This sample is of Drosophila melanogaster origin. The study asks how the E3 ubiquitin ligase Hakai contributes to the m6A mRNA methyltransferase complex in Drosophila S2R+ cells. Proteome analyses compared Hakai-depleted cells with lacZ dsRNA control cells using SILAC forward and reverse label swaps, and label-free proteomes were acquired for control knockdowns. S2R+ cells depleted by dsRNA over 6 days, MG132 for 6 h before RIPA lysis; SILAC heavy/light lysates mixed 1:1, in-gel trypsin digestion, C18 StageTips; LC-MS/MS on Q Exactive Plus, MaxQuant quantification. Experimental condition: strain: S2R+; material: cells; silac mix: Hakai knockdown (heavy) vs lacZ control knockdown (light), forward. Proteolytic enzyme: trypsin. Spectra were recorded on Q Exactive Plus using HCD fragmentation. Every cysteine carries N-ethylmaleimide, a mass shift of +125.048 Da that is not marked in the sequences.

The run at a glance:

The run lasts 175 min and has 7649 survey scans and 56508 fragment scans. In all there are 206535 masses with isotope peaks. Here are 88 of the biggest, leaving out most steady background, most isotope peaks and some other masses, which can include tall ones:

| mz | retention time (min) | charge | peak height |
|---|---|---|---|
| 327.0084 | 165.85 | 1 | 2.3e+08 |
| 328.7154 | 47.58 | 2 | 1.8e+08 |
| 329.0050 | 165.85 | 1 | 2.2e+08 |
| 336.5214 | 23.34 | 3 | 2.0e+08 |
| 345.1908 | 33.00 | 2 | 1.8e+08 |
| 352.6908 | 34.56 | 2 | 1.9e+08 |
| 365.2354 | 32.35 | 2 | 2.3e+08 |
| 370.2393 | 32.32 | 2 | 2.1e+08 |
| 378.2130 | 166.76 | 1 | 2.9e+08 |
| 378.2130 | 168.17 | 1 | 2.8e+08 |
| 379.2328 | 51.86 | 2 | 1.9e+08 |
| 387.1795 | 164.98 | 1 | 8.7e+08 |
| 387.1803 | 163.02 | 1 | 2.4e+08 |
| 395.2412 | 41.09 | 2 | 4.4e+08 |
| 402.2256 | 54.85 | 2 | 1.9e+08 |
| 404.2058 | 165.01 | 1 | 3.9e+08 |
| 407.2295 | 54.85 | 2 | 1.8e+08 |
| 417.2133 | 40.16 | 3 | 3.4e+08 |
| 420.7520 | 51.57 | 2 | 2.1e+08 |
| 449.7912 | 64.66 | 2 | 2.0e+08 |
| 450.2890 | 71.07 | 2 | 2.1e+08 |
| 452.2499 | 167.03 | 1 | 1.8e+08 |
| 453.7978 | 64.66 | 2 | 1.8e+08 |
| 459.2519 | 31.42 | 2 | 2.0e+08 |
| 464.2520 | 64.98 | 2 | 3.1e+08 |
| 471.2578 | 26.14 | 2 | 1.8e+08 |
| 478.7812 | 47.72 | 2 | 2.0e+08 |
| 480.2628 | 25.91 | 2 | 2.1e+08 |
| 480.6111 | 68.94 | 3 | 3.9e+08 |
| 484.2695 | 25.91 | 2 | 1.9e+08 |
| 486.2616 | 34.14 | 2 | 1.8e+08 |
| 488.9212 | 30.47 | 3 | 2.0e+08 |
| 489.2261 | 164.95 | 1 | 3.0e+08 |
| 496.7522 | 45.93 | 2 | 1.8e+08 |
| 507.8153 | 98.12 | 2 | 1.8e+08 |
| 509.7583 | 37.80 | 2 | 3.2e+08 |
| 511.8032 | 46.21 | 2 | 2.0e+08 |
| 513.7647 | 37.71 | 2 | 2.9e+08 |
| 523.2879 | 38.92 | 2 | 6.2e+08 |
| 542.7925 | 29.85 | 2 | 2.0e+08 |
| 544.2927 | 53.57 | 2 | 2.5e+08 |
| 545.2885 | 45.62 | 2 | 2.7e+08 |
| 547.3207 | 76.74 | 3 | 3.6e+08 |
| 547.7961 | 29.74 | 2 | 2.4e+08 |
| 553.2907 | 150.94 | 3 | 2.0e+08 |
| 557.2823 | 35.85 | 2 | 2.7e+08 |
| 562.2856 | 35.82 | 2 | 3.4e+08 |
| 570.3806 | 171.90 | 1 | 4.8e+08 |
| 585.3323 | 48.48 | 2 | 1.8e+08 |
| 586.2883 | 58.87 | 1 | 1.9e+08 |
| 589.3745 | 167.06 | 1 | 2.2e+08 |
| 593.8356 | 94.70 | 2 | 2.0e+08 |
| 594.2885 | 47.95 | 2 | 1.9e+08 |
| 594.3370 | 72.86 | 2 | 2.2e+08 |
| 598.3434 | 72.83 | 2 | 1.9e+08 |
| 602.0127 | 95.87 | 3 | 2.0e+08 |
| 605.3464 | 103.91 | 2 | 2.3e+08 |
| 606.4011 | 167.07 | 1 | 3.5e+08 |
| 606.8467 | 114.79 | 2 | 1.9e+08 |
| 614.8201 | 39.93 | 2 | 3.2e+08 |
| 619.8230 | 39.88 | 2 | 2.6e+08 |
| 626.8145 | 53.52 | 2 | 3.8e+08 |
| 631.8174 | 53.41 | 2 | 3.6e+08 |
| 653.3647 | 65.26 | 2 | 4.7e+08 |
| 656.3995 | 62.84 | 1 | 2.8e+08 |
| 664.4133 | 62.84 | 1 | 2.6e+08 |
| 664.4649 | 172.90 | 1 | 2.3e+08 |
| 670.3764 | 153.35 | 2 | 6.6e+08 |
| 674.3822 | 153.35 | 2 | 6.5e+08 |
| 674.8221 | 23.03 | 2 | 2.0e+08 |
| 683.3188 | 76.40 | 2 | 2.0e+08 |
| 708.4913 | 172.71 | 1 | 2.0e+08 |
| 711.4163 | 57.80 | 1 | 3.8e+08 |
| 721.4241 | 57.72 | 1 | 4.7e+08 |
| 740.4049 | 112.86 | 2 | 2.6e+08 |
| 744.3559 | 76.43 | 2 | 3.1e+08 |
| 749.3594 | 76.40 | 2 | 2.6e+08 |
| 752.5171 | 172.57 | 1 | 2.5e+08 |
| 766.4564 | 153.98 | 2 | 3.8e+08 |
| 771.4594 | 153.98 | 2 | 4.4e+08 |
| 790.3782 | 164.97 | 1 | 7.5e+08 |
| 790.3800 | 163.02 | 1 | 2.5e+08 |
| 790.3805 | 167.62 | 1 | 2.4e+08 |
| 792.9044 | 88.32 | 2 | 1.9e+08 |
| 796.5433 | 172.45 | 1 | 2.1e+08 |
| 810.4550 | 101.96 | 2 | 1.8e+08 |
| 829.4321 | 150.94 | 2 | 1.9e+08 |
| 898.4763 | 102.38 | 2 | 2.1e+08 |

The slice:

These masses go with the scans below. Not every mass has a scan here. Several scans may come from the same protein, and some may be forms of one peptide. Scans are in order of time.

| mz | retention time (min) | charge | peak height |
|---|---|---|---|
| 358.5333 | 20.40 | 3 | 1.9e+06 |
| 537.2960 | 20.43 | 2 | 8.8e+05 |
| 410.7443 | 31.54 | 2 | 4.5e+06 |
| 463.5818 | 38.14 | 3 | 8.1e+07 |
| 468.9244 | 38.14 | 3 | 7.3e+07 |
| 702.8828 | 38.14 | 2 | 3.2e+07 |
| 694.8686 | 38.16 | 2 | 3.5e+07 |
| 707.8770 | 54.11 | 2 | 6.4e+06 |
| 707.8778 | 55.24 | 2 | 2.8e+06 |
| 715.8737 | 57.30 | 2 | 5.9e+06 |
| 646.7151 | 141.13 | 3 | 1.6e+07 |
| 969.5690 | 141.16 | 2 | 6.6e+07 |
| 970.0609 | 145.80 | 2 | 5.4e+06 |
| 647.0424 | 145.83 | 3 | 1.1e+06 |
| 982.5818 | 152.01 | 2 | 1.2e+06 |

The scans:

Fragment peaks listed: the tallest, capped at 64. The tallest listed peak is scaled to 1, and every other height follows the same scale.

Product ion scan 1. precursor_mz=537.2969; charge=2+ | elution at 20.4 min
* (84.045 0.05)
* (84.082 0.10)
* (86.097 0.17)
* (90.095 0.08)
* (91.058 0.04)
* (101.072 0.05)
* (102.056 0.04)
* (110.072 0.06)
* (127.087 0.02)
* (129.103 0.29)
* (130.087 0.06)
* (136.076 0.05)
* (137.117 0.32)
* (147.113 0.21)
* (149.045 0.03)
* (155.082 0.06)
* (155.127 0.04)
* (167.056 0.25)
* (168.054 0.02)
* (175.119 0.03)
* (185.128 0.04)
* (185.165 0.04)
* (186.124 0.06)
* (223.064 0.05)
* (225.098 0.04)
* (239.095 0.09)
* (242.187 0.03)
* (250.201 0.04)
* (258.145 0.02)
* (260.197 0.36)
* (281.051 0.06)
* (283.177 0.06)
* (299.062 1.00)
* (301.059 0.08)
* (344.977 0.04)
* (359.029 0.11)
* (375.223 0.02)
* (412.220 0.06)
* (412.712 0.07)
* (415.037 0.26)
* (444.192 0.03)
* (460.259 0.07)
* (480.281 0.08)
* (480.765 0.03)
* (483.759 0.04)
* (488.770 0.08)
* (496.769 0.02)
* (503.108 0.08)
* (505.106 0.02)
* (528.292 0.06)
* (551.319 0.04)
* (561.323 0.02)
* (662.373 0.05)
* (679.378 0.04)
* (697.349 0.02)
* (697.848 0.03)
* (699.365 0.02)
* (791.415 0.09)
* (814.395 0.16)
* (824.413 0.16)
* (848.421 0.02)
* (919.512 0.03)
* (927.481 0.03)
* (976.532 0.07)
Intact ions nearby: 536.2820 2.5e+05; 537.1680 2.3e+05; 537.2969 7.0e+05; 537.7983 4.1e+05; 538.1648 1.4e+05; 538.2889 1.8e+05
Explained peaks:
ion	m/z
imm(E-H2O)	84.05
imm(K-NH3)	84.08
imm(L/I)	86.10
imm(E)	102.06
a(2)	127.09
y(1)-H2O	129.10
y(1)-NH3	130.09
y(1)	147.11
b(2)	155.08
y(2)-H2O	242.19
y(2)	260.20
b(3)	283.18
y(3)	375.22
b(4)	412.22
y(8) 2+	460.26
y(9) 2+	488.77
p-H2O 2+	528.29
y(5)	561.32
y(6)	662.37
b(7)	699.37
y(7)	791.42
b(8)	814.40
y(8)	919.51
b(9)	927.48
y(9)	976.53
Leading candidate: PGKETSVDLK
P(correct): 99%

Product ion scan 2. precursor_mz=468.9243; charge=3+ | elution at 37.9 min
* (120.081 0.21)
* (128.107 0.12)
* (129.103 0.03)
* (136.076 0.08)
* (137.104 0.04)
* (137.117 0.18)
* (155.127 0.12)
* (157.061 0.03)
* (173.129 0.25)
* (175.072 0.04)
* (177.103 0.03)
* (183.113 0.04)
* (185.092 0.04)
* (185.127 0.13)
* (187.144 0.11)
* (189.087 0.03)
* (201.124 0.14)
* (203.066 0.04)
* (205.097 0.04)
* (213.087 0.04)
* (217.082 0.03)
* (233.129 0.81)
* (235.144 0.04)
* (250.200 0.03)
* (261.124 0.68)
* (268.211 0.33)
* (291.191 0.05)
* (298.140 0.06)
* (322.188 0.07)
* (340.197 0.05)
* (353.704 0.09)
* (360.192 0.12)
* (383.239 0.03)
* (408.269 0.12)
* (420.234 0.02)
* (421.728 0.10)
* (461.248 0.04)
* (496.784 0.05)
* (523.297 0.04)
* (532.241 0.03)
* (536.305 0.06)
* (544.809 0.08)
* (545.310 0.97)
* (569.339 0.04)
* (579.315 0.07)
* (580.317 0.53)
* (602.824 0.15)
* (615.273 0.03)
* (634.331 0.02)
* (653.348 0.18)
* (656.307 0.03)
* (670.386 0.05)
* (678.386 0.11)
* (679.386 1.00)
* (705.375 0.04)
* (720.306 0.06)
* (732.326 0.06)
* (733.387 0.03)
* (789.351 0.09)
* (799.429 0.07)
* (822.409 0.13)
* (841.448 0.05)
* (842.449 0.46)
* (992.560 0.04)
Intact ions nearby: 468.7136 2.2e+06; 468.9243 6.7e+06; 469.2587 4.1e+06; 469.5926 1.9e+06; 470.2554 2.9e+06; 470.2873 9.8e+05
Explained peaks:
ion	m/z
y(1)-H2O	137.12
y(1)	155.13
a(2)	173.13
b(2)-H2O	183.11
b(2)	201.12
y(2)-H2O	250.20
y(2)	268.21
int PGK[+8.0142]	291.19
b(3)-H2O	298.14
y(3)	383.24
int PGK[+8.0142]E	420.23
y(9) 2+	496.78
y(10)-H2O 2+	536.31
y(10) 2+	545.31
y(5)	569.34
y(11) 2+	602.82
y(12) 2+	653.35
y(6)	670.39
y(7)	799.43
y(9)	992.56
Leading candidate: VTDPGK[+8.0142]ETSVDLK[+8.0142]
P(correct): 99%

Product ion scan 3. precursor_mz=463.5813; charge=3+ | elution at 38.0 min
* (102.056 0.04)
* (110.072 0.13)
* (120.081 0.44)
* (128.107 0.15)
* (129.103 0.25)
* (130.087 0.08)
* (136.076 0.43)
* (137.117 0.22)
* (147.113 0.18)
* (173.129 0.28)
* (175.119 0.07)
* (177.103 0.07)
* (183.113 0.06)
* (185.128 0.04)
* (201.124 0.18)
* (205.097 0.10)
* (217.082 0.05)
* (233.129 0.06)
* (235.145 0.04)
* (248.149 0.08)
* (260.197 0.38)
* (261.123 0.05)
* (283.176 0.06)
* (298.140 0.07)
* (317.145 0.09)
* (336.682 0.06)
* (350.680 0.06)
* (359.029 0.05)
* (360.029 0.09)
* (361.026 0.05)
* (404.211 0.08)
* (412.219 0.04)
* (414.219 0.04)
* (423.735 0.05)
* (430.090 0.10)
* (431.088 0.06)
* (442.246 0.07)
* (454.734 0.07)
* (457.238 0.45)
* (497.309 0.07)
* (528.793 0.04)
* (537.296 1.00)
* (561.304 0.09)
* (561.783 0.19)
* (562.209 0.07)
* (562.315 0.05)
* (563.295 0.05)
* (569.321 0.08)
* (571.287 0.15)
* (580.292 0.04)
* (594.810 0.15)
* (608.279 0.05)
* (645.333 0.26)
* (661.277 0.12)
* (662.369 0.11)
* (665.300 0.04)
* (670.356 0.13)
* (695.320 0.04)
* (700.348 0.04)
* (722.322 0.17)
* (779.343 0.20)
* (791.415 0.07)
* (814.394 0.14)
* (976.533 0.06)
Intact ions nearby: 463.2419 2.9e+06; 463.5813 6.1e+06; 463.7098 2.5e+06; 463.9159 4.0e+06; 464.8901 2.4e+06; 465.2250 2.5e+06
Relative to scan 2, the neutral mass is about 16.03 Da lighter. Shared peaks include scan 2's b(2). Shifted by that mass, divided by the ion's charge: that scan's y(9) to 976.53, y(10) 2+ to 537.30, y(11) 2+ to 594.81, y(12) 2+ to 645.33.
Explained peaks:
ion	m/z
imm(E)	102.06
y(1)-H2O	129.10
y(1)-NH3	130.09
y(1)	147.11
a(2)	173.13
b(2)-H2O	183.11
b(2)	201.12
y(2)	260.20
int PGK	283.18
b(3)-H2O	298.14
int PGKE	412.22
y(10) 2+	537.30
y(11) 2+	594.81
y(12) 2+	645.33
y(6)	662.37
y(7)	791.42
y(9)	976.53
Leading candidate: VTDPGKETSVDLK
P(correct): 99%
Another precursor seems to contribute: FGGGGGFGDR [z=2] - y(1) 175.12, b(2) 205.10, y(6) 608.28, y(7) 665.30, y(8) 722.32, y(9) 779.34

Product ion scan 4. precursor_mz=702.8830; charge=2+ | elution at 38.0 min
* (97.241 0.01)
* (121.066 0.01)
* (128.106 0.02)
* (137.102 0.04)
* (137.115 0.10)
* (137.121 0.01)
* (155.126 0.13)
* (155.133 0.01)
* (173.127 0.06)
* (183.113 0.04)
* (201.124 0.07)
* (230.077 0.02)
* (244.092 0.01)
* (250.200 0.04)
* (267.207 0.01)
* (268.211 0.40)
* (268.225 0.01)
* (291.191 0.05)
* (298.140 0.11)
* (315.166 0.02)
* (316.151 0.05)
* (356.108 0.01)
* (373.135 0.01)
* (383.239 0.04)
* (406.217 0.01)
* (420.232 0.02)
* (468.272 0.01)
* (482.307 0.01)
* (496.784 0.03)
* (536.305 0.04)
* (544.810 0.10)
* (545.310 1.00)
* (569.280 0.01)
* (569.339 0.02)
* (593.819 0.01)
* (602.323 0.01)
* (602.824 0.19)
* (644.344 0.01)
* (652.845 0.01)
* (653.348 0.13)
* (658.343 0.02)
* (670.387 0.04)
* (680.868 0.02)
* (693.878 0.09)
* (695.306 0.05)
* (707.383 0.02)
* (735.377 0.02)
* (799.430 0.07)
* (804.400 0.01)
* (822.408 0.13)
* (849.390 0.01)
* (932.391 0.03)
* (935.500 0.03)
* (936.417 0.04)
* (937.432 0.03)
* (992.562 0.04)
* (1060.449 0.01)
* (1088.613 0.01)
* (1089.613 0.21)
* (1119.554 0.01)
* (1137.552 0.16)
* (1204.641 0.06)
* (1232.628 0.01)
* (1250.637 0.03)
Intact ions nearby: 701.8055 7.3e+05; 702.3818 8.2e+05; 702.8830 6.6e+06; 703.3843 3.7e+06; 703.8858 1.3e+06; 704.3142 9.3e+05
Same neutral mass as scan 2, in a different charge state and at about the same time. Shared peaks include scan 2's y(5), y(6), y(7), y(9), y(9) 2+, y(10) 2+, y(11) 2+ and y(12) 2+.
Explained peaks:
ion	m/z
y(1)-H2O	137.12
y(1)	155.13
a(2)	173.13
b(2)-H2O	183.11
b(2)	201.12
y(2)-H2O	250.20
y(2)	268.21
int PGK[+8.0142]	291.19
b(3)-H2O	298.14
b(3)	316.15
y(3)	383.24
int DPGK[+8.0142]	406.22
int PGK[+8.0142]E	420.23
y(8) 2+	468.27
y(4)	482.31
y(9) 2+	496.78
y(10)-H2O 2+	536.31
y(10) 2+	545.31
b(11) 2+	569.28
y(5)	569.34
y(11)-H2O 2+	593.82
y(11) 2+	602.82
y(12)-H2O 2+	644.34
y(12) 2+	653.35
y(6)	670.39
p-H2O 2+	693.88
a(7)	707.38
b(7)	735.38
y(7)	799.43
y(9)	992.56
y(10)	1089.61
b(11)	1137.55
y(11)	1204.64
b(12)-H2O	1232.63
b(12)	1250.64
Leading candidate: VTDPGK[+8.0142]ETSVDLK[+8.0142]
P(correct): 99%

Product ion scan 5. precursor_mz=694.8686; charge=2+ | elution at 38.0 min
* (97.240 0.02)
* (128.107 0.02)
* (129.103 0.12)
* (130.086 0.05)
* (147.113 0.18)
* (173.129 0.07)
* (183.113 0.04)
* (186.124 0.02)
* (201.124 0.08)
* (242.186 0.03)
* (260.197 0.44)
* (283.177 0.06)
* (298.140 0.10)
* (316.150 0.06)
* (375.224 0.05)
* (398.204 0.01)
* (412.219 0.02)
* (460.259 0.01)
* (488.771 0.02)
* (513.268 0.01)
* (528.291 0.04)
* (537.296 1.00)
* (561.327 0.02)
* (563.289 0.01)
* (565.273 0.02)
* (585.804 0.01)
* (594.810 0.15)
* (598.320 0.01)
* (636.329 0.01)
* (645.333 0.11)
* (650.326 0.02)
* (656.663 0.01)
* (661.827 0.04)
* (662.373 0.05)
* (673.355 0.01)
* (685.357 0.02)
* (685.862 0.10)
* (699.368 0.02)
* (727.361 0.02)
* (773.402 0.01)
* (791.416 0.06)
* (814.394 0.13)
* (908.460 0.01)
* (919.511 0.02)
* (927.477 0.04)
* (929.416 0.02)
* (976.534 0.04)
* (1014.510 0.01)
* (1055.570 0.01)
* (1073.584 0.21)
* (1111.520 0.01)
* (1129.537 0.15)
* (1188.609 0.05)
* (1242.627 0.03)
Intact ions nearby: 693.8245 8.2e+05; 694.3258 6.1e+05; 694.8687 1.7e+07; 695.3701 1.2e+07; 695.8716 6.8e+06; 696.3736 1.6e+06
The same neutral mass as scan 3, at another charge and at about the same time. The peaks in common include that scan's y(1), y(2), y(6), y(7), y(9), y(10) 2+, y(11) 2+ and y(12) 2+.
Explained peaks:
ion	m/z
y(1)-H2O	129.10
y(1)-NH3	130.09
y(1)	147.11
a(2)	173.13
b(2)-H2O	183.11
int GK	186.12
b(2)	201.12
y(2)-H2O	242.19
y(2)	260.20
int PGK	283.18
b(3)-H2O	298.14
b(3)	316.15
y(3)	375.22
int DPGK	398.20
int PGKE	412.22
y(8) 2+	460.26
y(9) 2+	488.77
int PGKET	513.27
y(10)-H2O 2+	528.29
y(10) 2+	537.30
y(5)	561.33
b(11) 2+	565.27
y(11)-H2O 2+	585.80
y(11) 2+	594.81
b(6)	598.32
y(12)-H2O 2+	636.33
y(12) 2+	645.33
y(6)	662.37
p-H2O 2+	685.86
a(7)	699.37
b(7)	727.36
y(7)-H2O	773.40
y(7)	791.42
y(8)	919.51
y(9)	976.53
b(10)	1014.51
y(10)-H2O	1055.57
y(10)	1073.58
b(11)-H2O	1111.52
b(11)	1129.54
y(11)	1188.61
b(12)	1242.63
Leading candidate: VTDPGKETSVDLK
P(correct): 99%

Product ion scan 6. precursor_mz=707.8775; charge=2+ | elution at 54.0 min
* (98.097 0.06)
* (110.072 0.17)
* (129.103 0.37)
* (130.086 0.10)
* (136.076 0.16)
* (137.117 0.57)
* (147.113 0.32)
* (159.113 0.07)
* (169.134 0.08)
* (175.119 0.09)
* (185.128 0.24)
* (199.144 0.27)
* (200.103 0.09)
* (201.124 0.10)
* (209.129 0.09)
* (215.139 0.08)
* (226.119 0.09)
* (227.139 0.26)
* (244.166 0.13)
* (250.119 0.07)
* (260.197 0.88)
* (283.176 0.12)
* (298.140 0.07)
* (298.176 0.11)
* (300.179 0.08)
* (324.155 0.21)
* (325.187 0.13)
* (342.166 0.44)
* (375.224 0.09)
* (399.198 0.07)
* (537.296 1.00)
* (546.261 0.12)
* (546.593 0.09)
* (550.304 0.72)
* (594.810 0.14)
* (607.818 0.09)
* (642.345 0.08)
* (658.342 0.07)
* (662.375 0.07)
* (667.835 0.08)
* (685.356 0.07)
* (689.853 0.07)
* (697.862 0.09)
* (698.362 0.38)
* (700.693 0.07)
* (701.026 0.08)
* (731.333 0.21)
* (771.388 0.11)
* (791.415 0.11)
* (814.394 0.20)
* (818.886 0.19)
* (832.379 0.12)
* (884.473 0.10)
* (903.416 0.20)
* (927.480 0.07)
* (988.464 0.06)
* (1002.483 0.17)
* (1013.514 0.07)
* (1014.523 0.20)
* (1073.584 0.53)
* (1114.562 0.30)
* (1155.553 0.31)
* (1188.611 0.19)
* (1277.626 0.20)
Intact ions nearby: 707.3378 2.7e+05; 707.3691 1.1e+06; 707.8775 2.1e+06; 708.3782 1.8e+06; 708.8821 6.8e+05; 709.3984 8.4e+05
Against scan 5, this peptide measures about 26.02 Da heavier. Shared peaks include scan 5's y(2), y(3), y(6), y(7), y(10), y(10) 2+, y(11) and y(11) 2+. Shifted by that mass: scan 5's b(2) to 227.14, b(3) to 342.17, b(11) to 1155.55.
Explained peaks:
ion	m/z
a(1)	98.10
y(1)-H2O	129.10
y(1)-NH3	130.09
y(1)	147.11
a(2)	199.14
b(2)-H2O	209.13
b(2)	227.14
y(2)	260.20
int PGK	283.18
b(3)-H2O	324.16
b(3)	342.17
y(3)	375.22
y(10) 2+	537.30
y(11) 2+	594.81
y(6)	662.38
y(7)	791.42
y(10)	1073.58
b(11)	1155.55
y(11)	1188.61
Leading candidate: [+26.0157]-VTDPGKETSVDLK
P(correct): 60%
Competing matches: none of these - 40%

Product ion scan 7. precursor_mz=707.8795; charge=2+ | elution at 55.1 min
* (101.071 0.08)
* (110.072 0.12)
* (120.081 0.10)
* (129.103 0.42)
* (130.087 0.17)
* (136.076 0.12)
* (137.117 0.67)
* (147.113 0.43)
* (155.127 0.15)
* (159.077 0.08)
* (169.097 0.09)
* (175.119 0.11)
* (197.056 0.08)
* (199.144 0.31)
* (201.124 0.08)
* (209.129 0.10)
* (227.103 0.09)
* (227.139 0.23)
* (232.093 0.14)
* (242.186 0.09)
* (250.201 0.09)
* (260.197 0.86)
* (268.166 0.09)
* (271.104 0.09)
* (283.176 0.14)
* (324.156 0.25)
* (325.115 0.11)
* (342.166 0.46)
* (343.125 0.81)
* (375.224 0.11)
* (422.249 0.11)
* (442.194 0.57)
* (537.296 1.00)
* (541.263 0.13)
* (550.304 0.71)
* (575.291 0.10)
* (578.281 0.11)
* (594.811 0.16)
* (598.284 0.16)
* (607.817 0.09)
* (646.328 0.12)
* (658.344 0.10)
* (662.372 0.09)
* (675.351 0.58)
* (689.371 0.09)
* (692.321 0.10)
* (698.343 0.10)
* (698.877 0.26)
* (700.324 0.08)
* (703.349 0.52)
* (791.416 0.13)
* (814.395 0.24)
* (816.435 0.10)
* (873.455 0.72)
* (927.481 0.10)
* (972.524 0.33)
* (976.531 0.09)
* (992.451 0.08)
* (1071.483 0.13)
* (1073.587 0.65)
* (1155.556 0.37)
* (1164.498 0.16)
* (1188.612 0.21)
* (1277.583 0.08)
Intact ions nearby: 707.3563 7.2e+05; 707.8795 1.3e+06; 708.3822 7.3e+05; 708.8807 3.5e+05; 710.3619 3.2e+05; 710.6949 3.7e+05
Relative to scan 5, this peptide measures about 26.02 Da heavier. The peaks in common include scan 5's y(3), y(6), y(7), y(9), y(10), y(10) 2+, y(11) and y(11) 2+. Moved by the same mass, divided by the ion's charge: that scan's b(2) to 227.14, b(3) to 342.17, b(11) to 1155.56, b(11) 2+ to 578.28.
Explained peaks:
ion	m/z
y(1)-H2O	129.10
y(1)-NH3	130.09
y(1)	147.11
a(2)	199.14
b(2)-H2O	209.13
b(2)	227.14
y(2)-H2O	242.19
y(2)	260.20
int PGK	283.18
b(3)-H2O	324.16
b(3)	342.17
y(3)	375.22
y(10) 2+	537.30
b(11) 2+	578.28
y(11) 2+	594.81
y(6)	662.37
p-H2O 2+	698.88
y(7)	791.42
y(9)	976.53
y(10)	1073.59
b(11)	1155.56
y(11)	1188.61
Leading candidate: [+26.0157]-VTDPGKETSVDLK
P(correct): 65%
Competing matches: none of these - 35%

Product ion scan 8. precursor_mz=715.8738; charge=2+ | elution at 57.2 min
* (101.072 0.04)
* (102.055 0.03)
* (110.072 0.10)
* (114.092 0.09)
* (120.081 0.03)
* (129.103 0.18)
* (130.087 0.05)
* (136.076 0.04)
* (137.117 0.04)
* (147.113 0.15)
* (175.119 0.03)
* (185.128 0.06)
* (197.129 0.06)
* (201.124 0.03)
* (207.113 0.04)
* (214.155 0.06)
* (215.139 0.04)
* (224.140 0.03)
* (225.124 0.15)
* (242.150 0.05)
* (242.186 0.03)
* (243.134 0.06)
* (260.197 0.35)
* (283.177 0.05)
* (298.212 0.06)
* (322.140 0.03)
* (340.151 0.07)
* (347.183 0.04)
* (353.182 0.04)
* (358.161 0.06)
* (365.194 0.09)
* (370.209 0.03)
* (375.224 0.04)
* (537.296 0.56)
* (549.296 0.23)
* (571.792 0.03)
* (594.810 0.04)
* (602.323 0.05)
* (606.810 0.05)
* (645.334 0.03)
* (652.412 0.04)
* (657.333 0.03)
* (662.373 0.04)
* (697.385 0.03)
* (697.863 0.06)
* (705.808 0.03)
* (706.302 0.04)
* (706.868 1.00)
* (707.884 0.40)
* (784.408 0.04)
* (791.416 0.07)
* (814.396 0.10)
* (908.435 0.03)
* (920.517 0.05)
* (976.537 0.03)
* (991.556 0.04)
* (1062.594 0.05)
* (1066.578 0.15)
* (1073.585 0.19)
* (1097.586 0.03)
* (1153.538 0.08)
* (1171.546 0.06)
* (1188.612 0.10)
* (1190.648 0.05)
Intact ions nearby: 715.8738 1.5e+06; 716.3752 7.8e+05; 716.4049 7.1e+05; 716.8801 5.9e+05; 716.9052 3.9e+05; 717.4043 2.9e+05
Compared with scan 5, this peptide measures about 42.01 Da heavier. Shared peaks include that scan's y(6), y(7), y(9), y(10), y(10) 2+, y(11), y(11) 2+ and y(12) 2+. Shifted by that mass: scan 5's b(2) to 243.13, b(3) to 358.16, b(11) to 1171.55.
Explained peaks:
ion	m/z
imm(E)	102.06
a(1)	114.09
y(1)-H2O	129.10
y(1)-NH3	130.09
y(1)	147.11
a(2)	215.14
b(2)-H2O	225.12
y(2)-H2O	242.19
b(2)	243.13
y(2)	260.20
int PGK	283.18
b(3)-H2O	340.15
b(3)	358.16
y(3)	375.22
y(10) 2+	537.30
y(11) 2+	594.81
y(12) 2+	645.33
y(6)	662.37
p-H2O 2+	706.87
y(7)	791.42
y(9)	976.54
y(10)	1073.59
b(11)-H2O	1153.54
b(11)	1171.55
y(11)	1188.61
Leading candidate: [+42.0106]-VTDPGKETSVDLK
P(correct): 85%
Competing matches: none of these - 15%

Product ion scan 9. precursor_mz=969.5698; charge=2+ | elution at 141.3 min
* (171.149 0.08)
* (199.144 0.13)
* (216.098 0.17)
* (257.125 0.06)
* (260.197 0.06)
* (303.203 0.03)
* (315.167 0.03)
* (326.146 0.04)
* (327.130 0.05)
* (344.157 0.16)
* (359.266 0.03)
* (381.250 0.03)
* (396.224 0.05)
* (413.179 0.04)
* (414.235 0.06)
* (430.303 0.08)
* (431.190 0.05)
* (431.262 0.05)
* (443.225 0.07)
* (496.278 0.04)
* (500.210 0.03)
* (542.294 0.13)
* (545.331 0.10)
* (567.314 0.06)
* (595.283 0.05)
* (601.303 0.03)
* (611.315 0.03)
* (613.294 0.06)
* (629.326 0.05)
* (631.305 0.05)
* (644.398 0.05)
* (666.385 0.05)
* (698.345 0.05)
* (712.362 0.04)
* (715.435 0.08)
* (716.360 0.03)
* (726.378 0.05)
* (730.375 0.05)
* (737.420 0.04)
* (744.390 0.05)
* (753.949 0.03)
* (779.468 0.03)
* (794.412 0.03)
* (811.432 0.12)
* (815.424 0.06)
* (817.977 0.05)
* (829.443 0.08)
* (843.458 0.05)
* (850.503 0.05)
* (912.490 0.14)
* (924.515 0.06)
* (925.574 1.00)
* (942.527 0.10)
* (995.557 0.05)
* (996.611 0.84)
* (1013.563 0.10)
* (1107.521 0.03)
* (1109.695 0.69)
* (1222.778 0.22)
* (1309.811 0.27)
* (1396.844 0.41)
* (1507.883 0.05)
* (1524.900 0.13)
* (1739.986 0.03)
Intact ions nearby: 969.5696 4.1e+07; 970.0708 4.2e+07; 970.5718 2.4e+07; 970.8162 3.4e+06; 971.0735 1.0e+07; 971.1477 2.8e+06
Explained peaks:
ion	m/z
a(2)	171.15
b(2)	199.14
int SQ	216.10
int QQ	257.13
y(2)	260.20
int VSQ	315.17
int SQQ-H2O	326.15
int SQQ	344.16
y(3)	359.27
int PIAV	381.25
b(4)-H2O	396.22
b(4)	414.24
y(4)	430.30
int SQQS	431.19
int VSQQ	443.23
int PIAVD	496.28
b(5)	542.29
y(5)	545.33
int PIAVDA	567.31
b(6)-H2O	611.32
b(6)	629.33
y(6)	644.40
b(7)-H2O	698.35
y(7)	715.44
b(7)	716.36
y(15)-H2O 2+	753.95
b(8)-H2O	811.43
y(16)-H2O 2+	817.98
b(8)	829.44
b(9)-H2O	924.52
y(9)	925.57
b(9)	942.53
b(10)-H2O	995.56
y(10)	996.61
b(10)	1013.56
y(11)	1109.70
y(12)	1222.78
y(13)	1309.81
y(14)	1396.84
y(15)-NH3	1507.88
y(15)	1524.90
y(17)	1739.99
Leading candidate: VVSQQSSLLAPIAVDAVLK
P(correct): 99%

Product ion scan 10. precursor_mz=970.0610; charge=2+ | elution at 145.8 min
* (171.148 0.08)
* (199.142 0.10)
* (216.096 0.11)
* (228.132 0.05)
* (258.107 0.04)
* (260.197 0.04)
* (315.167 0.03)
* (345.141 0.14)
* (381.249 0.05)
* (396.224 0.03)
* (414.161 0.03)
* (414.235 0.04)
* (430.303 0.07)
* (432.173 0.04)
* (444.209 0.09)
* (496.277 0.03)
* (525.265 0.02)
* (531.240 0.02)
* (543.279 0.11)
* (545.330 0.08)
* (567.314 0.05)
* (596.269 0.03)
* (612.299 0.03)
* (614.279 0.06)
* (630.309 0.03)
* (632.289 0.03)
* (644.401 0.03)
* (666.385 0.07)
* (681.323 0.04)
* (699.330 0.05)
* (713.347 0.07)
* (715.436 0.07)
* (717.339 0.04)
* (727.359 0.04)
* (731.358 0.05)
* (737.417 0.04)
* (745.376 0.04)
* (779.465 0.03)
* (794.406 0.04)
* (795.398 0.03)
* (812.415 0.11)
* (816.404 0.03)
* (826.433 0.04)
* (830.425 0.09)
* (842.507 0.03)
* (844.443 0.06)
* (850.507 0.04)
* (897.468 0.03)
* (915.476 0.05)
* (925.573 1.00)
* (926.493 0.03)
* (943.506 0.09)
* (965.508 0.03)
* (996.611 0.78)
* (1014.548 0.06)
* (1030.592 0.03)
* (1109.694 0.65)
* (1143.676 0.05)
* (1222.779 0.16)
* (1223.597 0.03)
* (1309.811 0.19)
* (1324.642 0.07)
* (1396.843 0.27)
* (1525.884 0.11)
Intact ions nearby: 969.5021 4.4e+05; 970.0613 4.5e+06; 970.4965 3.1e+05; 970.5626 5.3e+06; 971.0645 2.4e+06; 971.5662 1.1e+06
Relative to scan 9, the neutral mass is about 0.98 Da heavier. Recurring here: that scan's y(6), y(7), y(9), y(10), y(11), y(12), y(13) and y(14). Shifted by that mass: scan 9's b(5) to 543.28, b(6) to 630.31, b(7) to 717.34, b(8) to 830.43, b(9) to 943.51.
Explained peaks:
ion	m/z
a(2)	171.15
b(2)	199.14
int SQ	216.10
int QQ[+0.9840]	258.11
y(2)	260.20
int VSQ	315.17
int SQQ[+0.9840]	345.14
int PIAV	381.25
b(4)-H2O	396.22
b(4)	414.24
y(4)	430.30
int SQQ[+0.9840]S	432.17
int VSQQ[+0.9840]	444.21
int PIAVD	496.28
b(5)-H2O	525.27
b(5)	543.28
y(5)	545.33
int PIAVDA	567.31
b(6)-H2O	612.30
b(6)	630.31
y(6)	644.40
b(7)-H2O	699.33
y(7)	715.44
b(7)	717.34
b(8)-H2O	812.42
b(8)	830.43
y(9)	925.57
b(9)-NH3	926.49
b(9)	943.51
y(10)	996.61
b(10)	1014.55
y(11)	1109.69
y(12)	1222.78
y(13)	1309.81
y(14)	1396.84
y(15)	1525.88
Leading candidate: VVSQQ[+0.9840]SSLLAPIAVDAVLK
P(correct): 99%

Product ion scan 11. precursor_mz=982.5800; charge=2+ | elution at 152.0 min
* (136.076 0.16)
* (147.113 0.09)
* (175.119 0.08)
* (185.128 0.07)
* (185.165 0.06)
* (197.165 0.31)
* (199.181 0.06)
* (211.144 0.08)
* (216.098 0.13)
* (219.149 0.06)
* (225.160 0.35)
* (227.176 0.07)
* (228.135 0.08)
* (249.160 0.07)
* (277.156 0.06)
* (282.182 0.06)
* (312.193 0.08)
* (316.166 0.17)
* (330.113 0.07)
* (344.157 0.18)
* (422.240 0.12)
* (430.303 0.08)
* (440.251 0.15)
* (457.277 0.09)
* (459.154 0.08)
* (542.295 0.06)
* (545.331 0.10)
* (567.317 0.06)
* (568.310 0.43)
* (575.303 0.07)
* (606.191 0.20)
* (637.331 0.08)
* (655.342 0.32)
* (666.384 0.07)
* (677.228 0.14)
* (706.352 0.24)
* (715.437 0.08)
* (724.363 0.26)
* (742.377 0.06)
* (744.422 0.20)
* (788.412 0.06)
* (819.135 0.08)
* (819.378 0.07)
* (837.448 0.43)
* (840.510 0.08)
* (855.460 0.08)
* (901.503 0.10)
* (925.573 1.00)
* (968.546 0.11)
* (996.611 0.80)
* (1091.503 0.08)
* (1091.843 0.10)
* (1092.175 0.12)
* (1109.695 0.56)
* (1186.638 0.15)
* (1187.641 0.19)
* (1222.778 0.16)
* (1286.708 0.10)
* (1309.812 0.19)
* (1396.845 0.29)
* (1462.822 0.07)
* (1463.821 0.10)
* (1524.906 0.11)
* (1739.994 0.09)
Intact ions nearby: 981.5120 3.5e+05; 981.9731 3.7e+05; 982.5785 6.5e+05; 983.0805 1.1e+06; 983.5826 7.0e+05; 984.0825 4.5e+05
Relative to scan 9, this peptide measures about 26.02 Da heavier. Shared peaks include scan 9's y(9), y(10), y(11), y(12), y(13), y(14), y(15) and y(17). Shifted by that mass: that scan's b(2) to 225.16, b(4) to 440.25, b(5) to 568.31, b(6) to 655.34, b(7) to 742.38.
Explained peaks:
ion	m/z
y(1)	147.11
int LA	185.13
a(2)	197.17
int LL-CO	199.18
int PI	211.14
int SQ	216.10
b(2)	225.16
int LL	227.18
int LAP	282.18
b(3)	312.19
int SQQ	344.16
b(4)-H2O	422.24
y(4)	430.30
b(4)	440.25
y(5)	545.33
int PIAVDA	567.32
b(5)	568.31
b(6)-H2O	637.33
b(6)	655.34
y(7)	715.44
b(7)-H2O	724.36
b(7)	742.38
b(8)-H2O	837.45
b(8)	855.46
y(9)	925.57
b(9)	968.55
y(10)	996.61
y(11)	1109.70
y(12)	1222.78
y(13)	1309.81
y(14)	1396.85
y(15)	1524.91
y(17)	1739.99
Leading candidate: [+26.0157]-VVSQQSSLLAPIAVDAVLK
P(correct): 90%

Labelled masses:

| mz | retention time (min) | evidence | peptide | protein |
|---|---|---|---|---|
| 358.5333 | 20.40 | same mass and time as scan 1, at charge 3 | PGKETSVDLK | CCT4 |
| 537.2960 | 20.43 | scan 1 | PGKETSVDLK | CCT4 |
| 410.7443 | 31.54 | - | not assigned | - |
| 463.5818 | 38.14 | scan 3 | VTDPGKETSVDLK | CCT4 |
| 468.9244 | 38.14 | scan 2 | VTDPGK[+8.0142]ETSVDLK[+8.0142] | CCT4 |
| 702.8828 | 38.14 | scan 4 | VTDPGK[+8.0142]ETSVDLK[+8.0142] | CCT4 |
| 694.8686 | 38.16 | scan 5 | VTDPGKETSVDLK | CCT4 |
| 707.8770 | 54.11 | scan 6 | [+26.0157]-VTDPGKETSVDLK (uncertain) | CCT4, if the peptide is right |
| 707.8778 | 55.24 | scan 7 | [+26.0157]-VTDPGKETSVDLK (uncertain) | CCT4, if the peptide is right |
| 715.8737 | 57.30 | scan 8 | [+42.0106]-VTDPGKETSVDLK | CCT4 |
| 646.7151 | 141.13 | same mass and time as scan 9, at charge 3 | VVSQQSSLLAPIAVDAVLK | CCT4 |
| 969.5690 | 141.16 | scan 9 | VVSQQSSLLAPIAVDAVLK | CCT4 |
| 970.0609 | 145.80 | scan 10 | VVSQQ[+0.9840]SSLLAPIAVDAVLK | CCT4 |
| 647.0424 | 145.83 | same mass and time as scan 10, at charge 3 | VVSQQ[+0.9840]SSLLAPIAVDAVLK | CCT4 |
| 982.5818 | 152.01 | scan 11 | [+26.0157]-VVSQQSSLLAPIAVDAVLK | CCT4 |

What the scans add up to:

- Scans 1, 2, 3, 4, 5, 8, 9, 10 and 11: 3 peptides of T-complex protein 1 subunit delta (CCT4, Q9VK69). These scans cover residues 168-199 of its 533 residues. Scans 6 and 7 may belong here too.